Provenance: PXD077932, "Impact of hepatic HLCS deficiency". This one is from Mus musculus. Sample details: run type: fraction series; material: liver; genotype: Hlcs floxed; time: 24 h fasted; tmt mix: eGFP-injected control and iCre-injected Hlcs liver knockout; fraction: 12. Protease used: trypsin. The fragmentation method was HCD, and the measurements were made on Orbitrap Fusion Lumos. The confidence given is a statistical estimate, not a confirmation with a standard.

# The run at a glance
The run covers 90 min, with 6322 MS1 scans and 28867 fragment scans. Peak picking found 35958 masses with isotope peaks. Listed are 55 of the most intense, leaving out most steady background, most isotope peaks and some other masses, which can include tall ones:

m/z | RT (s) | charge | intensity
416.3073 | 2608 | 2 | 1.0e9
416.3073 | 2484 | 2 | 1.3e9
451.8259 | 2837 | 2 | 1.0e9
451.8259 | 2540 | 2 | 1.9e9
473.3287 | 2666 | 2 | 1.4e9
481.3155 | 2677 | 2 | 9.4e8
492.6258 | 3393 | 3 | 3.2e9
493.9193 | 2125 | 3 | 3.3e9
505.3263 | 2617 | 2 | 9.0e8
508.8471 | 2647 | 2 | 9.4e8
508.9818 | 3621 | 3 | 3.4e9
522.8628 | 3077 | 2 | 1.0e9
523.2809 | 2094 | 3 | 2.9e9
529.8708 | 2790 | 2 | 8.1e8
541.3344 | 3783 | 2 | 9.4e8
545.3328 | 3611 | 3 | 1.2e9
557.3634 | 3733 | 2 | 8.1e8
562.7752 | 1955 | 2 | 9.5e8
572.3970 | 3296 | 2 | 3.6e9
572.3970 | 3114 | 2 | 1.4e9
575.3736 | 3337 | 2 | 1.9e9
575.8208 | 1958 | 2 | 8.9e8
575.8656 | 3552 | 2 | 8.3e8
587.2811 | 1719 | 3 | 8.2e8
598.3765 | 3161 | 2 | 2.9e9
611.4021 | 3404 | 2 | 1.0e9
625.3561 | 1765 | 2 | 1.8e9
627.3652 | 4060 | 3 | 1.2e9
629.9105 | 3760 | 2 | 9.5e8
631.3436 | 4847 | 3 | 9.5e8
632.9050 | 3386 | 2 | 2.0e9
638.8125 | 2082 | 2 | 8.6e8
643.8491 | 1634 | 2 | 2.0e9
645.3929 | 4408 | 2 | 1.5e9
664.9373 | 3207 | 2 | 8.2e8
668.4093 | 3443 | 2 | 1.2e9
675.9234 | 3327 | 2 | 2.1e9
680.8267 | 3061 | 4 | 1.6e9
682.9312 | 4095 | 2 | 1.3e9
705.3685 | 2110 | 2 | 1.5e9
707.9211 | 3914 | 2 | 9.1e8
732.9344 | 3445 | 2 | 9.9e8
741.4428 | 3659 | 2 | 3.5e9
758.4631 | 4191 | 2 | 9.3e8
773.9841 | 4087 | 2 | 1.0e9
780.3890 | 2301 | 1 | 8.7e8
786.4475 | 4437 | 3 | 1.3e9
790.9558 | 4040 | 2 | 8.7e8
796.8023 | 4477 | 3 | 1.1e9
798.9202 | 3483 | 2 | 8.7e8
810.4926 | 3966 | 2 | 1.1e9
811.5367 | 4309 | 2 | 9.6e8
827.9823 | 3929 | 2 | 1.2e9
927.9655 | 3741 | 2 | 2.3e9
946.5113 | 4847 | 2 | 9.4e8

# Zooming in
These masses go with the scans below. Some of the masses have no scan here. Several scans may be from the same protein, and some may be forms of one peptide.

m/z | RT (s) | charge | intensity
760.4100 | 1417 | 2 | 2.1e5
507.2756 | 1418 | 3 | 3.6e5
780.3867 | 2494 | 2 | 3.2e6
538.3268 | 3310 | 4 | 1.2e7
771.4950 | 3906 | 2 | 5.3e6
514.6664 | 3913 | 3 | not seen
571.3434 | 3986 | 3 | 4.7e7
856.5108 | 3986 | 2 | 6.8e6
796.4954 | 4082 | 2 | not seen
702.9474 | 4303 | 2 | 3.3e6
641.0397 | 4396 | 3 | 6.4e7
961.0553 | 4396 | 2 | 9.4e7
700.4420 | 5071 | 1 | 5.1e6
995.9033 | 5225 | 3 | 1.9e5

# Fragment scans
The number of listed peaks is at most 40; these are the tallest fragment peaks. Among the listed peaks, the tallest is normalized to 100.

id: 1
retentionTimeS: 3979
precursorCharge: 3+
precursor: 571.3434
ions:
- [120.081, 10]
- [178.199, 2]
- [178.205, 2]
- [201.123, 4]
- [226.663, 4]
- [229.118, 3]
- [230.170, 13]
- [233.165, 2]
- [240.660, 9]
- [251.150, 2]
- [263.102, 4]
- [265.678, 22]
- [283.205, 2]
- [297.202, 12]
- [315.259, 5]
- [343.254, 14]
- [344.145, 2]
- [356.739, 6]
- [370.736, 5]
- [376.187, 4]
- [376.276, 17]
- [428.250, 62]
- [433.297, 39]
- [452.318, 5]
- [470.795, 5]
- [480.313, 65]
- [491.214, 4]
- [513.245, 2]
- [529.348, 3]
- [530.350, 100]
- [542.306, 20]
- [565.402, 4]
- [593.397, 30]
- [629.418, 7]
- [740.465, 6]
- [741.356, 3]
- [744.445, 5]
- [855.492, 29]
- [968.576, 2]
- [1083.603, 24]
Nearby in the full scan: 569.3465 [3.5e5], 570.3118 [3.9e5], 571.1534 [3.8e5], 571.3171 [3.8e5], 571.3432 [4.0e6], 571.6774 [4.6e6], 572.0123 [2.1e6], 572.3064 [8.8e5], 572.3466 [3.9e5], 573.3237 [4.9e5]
Candidate sequences:
1. [TMT6plex]-IHLFDIDVPGK[TMT6plex] (prob. 0.99)
From: Omega-amidase NIT2 (Nit2, Q9JHW2)
Peak identities: 530.350 [y3] | 480.313 [b2] | 428.250 [b5^2] | 433.297 [y2] | 593.397 [b3] | 855.492 [b5] | 1083.603 [b7] | 265.678 [y3^2] | 542.306 [b7^2] | 376.276 [y1] | 343.254 [b1] | 230.170 [whole tag] | 297.202 [b3^2] | 120.081 [imm(F)] | 240.660 [b2^2] | 629.418 [y4] | 740.465 [b4] | 452.318 [a2] | 744.445 [y5] | 370.736 [b4^2] | 315.259 [a1] | 263.102 [internal-FD] | 565.402 [a3] | 201.123 [internal-DI-CO] | 491.214 [internal-FDID] | 376.187 [internal-LFD] | 229.118 [internal-DI] | 251.150 [internal-HL] | 344.145 [internal-DID] | 513.245 [internal-HLFD] | 968.576 [b6]

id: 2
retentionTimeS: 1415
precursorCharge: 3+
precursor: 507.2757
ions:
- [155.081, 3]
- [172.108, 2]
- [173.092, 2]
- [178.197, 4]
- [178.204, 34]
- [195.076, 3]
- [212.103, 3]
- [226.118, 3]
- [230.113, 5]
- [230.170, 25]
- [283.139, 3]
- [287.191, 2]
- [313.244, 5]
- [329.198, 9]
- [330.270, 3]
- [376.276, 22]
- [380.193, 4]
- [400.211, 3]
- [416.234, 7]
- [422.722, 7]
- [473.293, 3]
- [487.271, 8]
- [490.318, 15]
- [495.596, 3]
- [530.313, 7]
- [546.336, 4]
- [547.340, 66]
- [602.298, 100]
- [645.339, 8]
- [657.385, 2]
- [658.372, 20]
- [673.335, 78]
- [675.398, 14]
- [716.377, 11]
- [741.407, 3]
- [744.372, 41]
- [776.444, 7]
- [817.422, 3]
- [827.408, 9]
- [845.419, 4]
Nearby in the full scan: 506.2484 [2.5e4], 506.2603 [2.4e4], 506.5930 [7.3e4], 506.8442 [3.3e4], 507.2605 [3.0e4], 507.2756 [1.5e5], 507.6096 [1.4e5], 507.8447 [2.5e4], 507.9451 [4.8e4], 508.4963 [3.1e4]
Candidate sequences:
1. [TMT6plex]-GEADAATQGNK[TMT6plex] (prob. 0.99)
From: DNA-binding protein Rfx5 (Rfx5, Q9JL61)
Peak identities: 602.298 [b4] | 673.335 [b5] | 547.340 [y3] | 744.372 [b6] | 230.170 [whole tag] | 376.276 [y1] | 658.372 [y4-NH3] | 490.318 [y2] | 675.398 [y4] | 716.377 [a6] | 827.408 [b7-H2O] | 645.339 [a5] | 487.271 [b3] | 416.234 [b2] | 530.313 [y3-NH3] | 776.444 [y5] | 230.113 [internal-TQ] | 845.419 [b7] | 817.422 [a7] | 212.103 [internal-TQ-H2O] | 473.293 [y2-NH3] | 155.081 [internal-AT-H2O] | 173.092 [internal-AT] | 657.385 [y4-H2O] | 287.191 [b1]

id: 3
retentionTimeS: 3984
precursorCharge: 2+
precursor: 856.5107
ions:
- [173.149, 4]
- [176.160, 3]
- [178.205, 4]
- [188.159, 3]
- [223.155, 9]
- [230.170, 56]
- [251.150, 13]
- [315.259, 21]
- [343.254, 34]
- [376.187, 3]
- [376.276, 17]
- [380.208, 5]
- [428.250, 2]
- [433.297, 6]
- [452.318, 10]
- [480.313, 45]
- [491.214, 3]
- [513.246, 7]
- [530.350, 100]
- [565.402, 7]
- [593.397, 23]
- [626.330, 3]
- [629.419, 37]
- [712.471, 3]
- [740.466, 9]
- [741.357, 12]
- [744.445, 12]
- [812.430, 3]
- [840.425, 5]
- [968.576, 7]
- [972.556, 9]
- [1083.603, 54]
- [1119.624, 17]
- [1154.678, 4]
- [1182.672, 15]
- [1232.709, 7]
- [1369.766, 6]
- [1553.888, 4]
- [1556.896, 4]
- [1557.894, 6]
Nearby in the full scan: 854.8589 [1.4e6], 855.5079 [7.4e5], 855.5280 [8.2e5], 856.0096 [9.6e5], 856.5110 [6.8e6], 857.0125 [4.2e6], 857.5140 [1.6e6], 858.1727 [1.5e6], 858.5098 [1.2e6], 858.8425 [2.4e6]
The same neutral mass as scan 1, in a different charge state and at about the same time. Recurring here: that scan's b5^2, b6, b7, y1, y2, y3, y4 and y5.
Candidate sequences:
1. [TMT6plex]-IHLFDIDVPGK[TMT6plex] (prob. 0.99)
From: Omega-amidase NIT2 (Nit2, Q9JHW2)
Peak identities: 530.350 [y3] | 230.170 [whole tag] | 1083.603 [b7] | 480.313 [b2] | 629.419 [y4] | 343.254 [b1] | 593.397 [b3] | 315.259 [a1] | 1119.624 [y8] | 376.276 [y1] | 1182.672 [b8] | 251.150 [internal-HL] | 744.445 [y5] | 452.318 [a2] | 223.155 [internal-HL-CO] | 972.556 [y7] | 740.466 [b4] | 513.246 [internal-HLFD] | 968.576 [b6] | 1232.709 [y9] | 565.402 [a3] | 433.297 [y2] | 1369.766 [y10] | 1154.678 [a8] | 712.471 [a4] | 376.187 [internal-LFD] | 491.214 [internal-FDID] | 428.250 [b5^2]

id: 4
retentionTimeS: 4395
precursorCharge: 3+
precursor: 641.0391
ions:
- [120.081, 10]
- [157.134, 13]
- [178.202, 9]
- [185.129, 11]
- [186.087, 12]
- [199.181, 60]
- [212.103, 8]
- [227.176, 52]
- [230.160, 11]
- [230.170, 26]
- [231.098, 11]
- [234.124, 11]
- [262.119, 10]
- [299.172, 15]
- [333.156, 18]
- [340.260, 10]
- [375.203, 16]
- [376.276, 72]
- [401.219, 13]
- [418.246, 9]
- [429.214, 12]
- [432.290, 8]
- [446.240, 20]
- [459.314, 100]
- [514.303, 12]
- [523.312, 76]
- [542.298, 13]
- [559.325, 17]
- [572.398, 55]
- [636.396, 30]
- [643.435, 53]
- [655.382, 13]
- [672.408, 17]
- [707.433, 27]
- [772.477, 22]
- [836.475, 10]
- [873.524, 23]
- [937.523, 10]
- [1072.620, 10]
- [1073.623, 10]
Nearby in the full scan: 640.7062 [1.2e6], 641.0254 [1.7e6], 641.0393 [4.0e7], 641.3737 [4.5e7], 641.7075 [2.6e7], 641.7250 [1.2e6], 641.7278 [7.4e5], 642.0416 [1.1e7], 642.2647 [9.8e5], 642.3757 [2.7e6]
Candidate sequences:
1. ILLANFLAQTEALM[Oxidation]K[TMT6plex] (prob. 0.99)
From: Glucose-6-phosphate isomerase (Gpi, P06745)
Peak identities: 459.314 [y2-CH4SO] | 523.312 [y2] | 376.276 [y1] | 199.181 [a2] | 572.398 [y3-CH4SO] | 643.435 [y4-CH4SO] | 227.176 [b2] | 636.396 [y3] | 707.433 [y4] | 230.170 [whole tag] | 873.524 [y6-CH4SO] | 772.477 [y5-CH4SO] | 446.240 [internal-LANF] | 333.156 [internal-ANF] | 672.408 [b6] | 375.203 [internal-NFL] | 299.172 [internal-LAN] | 157.134 [internal-LA-CO] | 655.382 [b6-NH3] | 186.087 [internal-AN] | 185.129 [internal-LA] | 234.124 [internal-NF-CO] | 231.098 [internal-TE] | 262.119 [internal-NF] | 340.260 [b3] | 1073.623 [y8-CH4SO iso1] | 1072.620 [y8-CH4SO] | 937.523 [y6] | 836.475 [y5] | 120.081 [imm(F)]

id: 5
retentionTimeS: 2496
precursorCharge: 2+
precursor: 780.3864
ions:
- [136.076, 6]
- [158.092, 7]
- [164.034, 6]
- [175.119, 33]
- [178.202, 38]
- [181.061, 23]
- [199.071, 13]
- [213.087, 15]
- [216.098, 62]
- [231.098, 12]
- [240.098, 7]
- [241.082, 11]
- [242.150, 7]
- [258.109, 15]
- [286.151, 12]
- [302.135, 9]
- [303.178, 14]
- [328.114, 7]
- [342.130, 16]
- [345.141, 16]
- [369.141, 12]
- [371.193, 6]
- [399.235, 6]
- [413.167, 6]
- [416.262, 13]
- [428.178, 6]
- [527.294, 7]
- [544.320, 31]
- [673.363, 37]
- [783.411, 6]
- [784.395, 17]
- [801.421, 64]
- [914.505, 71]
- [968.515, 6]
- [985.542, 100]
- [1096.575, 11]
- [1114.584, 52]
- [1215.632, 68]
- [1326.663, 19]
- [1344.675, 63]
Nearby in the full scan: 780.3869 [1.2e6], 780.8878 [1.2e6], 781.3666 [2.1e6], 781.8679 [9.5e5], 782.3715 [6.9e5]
Candidate sequences:
1. SQETEALQEQLQR (prob. 0.99)
From: Rab-interacting lysosomal protein (Rilp, Q5ND29)
Peak identities: 985.542 [y8] | 914.505 [y7] | 1215.632 [y10] | 801.421 [y6] | 1344.675 [y11] | 216.098 [b2] | 1114.584 [y9] | 673.363 [y5] | 175.119 [y1] | 544.320 [y4] | 1326.663 [y11-H2O] | 784.395 [y6-NH3] | 345.141 [b3] | 258.109 [internal-QE] | 213.087 [internal-ET-H2O] | 303.178 [y2] | 199.071 [b2-NH3] | 416.262 [y3] | 231.098 [internal-ET] | 286.151 [y2-NH3] | 1096.575 [y9-H2O] | 302.135 [internal-TEA] | 242.150 [internal-LQ] | 328.114 [b3-NH3] | 240.098 [internal-QE-H2O] | 158.092 [y1-NH3] | 527.294 [y4-NH3] | 783.411 [y6-H2O] | 399.235 [y3-NH3] | 968.515 [y8-NH3] | 428.178 [b4-H2O] | 371.193 [internal-LQE]

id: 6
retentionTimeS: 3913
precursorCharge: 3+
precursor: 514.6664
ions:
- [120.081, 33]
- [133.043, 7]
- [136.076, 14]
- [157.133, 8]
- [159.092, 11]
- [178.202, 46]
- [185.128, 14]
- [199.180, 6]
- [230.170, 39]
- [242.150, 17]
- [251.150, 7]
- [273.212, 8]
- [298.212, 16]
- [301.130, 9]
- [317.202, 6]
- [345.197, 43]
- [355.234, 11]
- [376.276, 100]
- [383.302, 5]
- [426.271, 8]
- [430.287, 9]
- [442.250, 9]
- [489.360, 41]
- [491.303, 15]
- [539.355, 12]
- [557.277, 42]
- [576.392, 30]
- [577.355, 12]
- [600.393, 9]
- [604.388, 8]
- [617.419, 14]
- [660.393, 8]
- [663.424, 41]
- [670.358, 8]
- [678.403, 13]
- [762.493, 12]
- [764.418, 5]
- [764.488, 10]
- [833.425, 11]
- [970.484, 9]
Candidate sequences:
1. LALIQLQVSSIK[TMT6plex] (prob. 0.99)
From: Omega-amidase NIT2 (Nit2, Q9JHW2)
Peak identities: 376.276 [y1] | 663.424 [y4] | 489.360 [y2] | 230.170 [whole tag] | 576.392 [y3] | 298.212 [b3] | 185.128 [b2] | 762.493 [y5] | 539.355 [b5] | 355.234 [internal-LIQ] | 426.271 [internal-ALIQ] | 157.133 [a2]

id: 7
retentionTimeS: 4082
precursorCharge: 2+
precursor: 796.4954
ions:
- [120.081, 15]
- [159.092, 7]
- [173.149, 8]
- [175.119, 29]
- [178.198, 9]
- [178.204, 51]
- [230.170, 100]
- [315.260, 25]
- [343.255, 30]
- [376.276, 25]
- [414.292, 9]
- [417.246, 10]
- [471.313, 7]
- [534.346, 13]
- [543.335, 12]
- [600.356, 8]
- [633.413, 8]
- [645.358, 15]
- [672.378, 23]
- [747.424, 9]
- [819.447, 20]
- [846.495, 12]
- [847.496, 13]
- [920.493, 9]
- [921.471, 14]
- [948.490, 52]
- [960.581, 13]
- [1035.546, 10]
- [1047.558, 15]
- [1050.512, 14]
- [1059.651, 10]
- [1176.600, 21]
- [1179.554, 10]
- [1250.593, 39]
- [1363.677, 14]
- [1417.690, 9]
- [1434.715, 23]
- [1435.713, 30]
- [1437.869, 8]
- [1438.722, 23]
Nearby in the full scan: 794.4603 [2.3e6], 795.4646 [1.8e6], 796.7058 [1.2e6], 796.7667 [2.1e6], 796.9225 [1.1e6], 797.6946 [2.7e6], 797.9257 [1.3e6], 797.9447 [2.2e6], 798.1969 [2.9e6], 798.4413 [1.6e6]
Candidate sequences:
1. [TMT6plex]-LQEFVLVASK[TMT6plex] (prob. 0.99)
From: Ubiquitin carboxyl-terminal hydrolase 19 (Usp19, Q3UJD6)
Peak identities: 230.170 [whole tag] | 343.255 [b1] | 376.276 [y1] | 315.260 [a1] | 120.081 [imm(F)] | 534.346 [y3] | 846.495 [b5] | 747.424 [b4] | 600.356 [b3] | 633.413 [y4] | 471.313 [b2]
Likely co-fragmented peptide: [TMT6plex]-IAEEFEVELER (2+, m/z 796.92): 175.119 [y1] | 414.292 [b2] | 417.246 [y3] | 543.335 [b3] | 645.358 [y5] | 672.378 [b4] | 819.447 [b5] | 921.471 [y7] | 948.490 [b6] | 1047.558 [b7] | 1050.512 [y8] | 1176.600 [b8] | 1179.554 [y9] | 1250.593 [y10]

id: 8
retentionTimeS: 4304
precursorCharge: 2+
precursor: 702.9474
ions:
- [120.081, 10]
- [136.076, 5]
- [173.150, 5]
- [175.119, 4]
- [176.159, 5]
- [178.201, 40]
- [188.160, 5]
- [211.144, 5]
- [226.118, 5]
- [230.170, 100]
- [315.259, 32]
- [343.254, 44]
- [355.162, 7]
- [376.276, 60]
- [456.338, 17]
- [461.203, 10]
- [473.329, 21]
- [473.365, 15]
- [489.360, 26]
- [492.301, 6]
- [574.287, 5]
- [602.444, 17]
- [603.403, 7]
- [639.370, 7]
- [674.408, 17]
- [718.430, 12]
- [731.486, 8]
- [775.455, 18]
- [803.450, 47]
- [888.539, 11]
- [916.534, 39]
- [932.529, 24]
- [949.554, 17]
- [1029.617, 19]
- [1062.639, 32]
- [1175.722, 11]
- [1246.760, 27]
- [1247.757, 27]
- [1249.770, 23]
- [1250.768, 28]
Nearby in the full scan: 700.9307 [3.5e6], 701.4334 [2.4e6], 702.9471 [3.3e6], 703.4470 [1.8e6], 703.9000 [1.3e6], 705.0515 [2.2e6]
Candidate sequences:
1. [TMT6plex]-LPYAELIK[TMT6plex] (prob. 0.95)
From: Enpp5 protein (Enpp5, Q5FWJ8)
Peak identities: 230.170 [whole tag] | 376.276 [y1] | 803.450 [b5] | 343.254 [b1] | 916.534 [b6] | 315.259 [a1] | 1062.639 [y7] | 489.360 [y2] | 1029.617 [b7] | 775.455 [a5] | 602.444 [y3] | 674.408 [b4] | 888.539 [a6] | 461.203 [internal-PYAE] | 731.486 [y4] | 136.076 [imm(Y)] | 574.287 [internal-PYAEL]

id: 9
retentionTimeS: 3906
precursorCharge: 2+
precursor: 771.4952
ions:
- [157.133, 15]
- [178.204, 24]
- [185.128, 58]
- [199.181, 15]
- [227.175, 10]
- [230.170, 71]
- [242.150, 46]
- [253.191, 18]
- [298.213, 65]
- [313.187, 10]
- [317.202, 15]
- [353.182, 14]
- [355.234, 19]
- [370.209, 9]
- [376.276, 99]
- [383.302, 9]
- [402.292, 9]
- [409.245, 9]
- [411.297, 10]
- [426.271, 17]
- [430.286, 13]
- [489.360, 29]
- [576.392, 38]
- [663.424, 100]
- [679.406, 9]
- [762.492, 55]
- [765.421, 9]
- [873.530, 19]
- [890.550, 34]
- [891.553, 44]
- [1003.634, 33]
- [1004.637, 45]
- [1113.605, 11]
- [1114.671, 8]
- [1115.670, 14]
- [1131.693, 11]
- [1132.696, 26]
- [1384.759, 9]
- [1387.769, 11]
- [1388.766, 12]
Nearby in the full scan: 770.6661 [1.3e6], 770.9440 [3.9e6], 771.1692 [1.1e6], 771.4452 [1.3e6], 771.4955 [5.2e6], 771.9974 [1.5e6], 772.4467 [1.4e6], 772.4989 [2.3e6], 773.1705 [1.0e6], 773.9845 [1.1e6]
The same neutral mass as scan 6, at another charge and at about the same time. The peaks in common include that scan's b2, b3, y1, y2, y3, y4 and y5.
Candidate sequences:
1. LALIQLQVSSIK[TMT6plex] (prob. 0.99)
From: Omega-amidase NIT2 (Nit2, Q9JHW2)
Peak identities: 663.424 [y4] | 376.276 [y1] | 230.170 [whole tag] | 298.213 [b3] | 185.128 [b2] | 762.492 [y5] | 242.150 [internal-IQ] | 576.392 [y3] | 890.550 [y6] | 1003.634 [y7] | 489.360 [y2] | 873.530 [y6-NH3] | 355.234 [internal-LIQ] | 426.271 [internal-ALIQ] | 199.181 [internal-LI-CO] | 157.133 [a2] | 1131.693 [y8] | 227.175 [internal-LI] | 411.297 [b4] | 383.302 [a4] | 370.209 [internal-QLQ] | 1114.671 [y8-NH3]

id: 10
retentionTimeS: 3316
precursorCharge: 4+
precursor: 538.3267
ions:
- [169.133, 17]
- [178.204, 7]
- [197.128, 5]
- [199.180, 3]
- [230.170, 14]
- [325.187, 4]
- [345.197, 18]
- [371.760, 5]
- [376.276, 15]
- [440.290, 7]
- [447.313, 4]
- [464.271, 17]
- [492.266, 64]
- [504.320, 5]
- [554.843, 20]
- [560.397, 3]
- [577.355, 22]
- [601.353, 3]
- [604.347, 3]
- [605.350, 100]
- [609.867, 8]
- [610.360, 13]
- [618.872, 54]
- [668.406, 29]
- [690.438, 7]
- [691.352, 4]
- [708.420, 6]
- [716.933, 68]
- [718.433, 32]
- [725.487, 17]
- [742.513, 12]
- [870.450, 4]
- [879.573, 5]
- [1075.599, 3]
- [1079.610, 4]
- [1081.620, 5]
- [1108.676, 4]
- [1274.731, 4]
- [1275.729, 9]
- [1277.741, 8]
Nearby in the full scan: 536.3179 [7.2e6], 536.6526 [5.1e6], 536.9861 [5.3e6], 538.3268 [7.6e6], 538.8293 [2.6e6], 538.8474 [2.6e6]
Candidate sequences:
1. [TMT6plex]-DFLIPVQTQHPIRK[TMT6plex] (prob. 0.99)
From: Glucose-6-phosphate isomerase (Gpi, P06745)
Peak identities: 605.350 [b3] | 716.933 [y10^2] | 492.266 [b2] | 618.872 [y8^2] | 718.433 [b4] | 668.406 [y9^2] | 577.355 [a3] | 554.843 [y7^2] | 345.197 [b1] | 464.271 [a2] | 725.487 [y4-NH3] | 169.133 [internal-PV-CO] | 376.276 [y1] | 230.170 [whole tag] | 610.360 [y8-NH3^2] | 742.513 [y4] | 609.867 [y8-H2O^2] | 440.290 [y5^2] | 690.438 [a4] | 708.420 [y10-NH3^2] | 504.320 [y6^2] | 371.760 [y4^2] | 197.128 [internal-PV] | 879.573 [y5] | 325.187 [internal-PVQ] | 1108.676 [y7] | 691.352 [internal-PVQTQH]

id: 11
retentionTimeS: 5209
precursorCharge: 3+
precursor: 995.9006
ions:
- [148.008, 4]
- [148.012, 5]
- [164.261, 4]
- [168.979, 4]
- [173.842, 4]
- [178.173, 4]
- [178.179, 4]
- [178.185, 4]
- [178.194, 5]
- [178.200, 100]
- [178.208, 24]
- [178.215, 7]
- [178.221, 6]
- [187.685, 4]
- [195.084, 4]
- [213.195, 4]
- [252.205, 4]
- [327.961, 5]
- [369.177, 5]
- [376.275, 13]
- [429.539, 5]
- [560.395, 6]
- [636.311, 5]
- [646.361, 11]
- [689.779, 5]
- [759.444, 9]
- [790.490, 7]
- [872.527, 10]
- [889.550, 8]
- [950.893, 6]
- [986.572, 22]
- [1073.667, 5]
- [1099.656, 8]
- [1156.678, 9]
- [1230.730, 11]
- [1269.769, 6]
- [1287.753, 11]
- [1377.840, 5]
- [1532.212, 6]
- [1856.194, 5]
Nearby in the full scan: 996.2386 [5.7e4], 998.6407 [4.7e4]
Candidate sequences: unassigned

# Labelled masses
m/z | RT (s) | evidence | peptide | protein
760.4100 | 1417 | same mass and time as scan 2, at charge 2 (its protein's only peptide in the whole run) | [TMT6plex]-GEADAATQGNK[TMT6plex] | Rfx5 (rests on one peptide)
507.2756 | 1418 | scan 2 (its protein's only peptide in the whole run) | [TMT6plex]-GEADAATQGNK[TMT6plex] | Rfx5 (rests on one peptide)
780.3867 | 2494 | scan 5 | SQETEALQEQLQR | Rilp
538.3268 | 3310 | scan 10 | [TMT6plex]-DFLIPVQTQHPIRK[TMT6plex] | Gpi
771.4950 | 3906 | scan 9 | LALIQLQVSSIK[TMT6plex] | Nit2
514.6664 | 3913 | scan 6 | LALIQLQVSSIK[TMT6plex] | Nit2
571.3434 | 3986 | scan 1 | [TMT6plex]-IHLFDIDVPGK[TMT6plex] | Nit2
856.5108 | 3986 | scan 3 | [TMT6plex]-IHLFDIDVPGK[TMT6plex] | Nit2
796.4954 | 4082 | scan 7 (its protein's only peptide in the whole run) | [TMT6plex]-LQEFVLVASK[TMT6plex] | Usp19 (rests on one peptide)
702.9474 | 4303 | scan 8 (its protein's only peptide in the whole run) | [TMT6plex]-LPYAELIK[TMT6plex] | Enpp5 (rests on one peptide)
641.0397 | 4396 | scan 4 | ILLANFLAQTEALM[Oxidation]K[TMT6plex] | Gpi
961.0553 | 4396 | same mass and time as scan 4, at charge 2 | ILLANFLAQTEALM[Oxidation]K[TMT6plex] | Gpi
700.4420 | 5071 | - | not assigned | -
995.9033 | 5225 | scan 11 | not assigned | -

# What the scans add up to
- Scans 1, 3, 6 and 9: 2 peptides of Omega-amidase NIT2 (Nit2, Q9JHW2). These scans cover residues 6-17 and 113-123 of its 276 residues.
- Scans 4 and 10: 2 peptides of Glucose-6-phosphate isomerase (Gpi, P06745). These scans cover residues 405-418 and 424-438 of its 558 residues.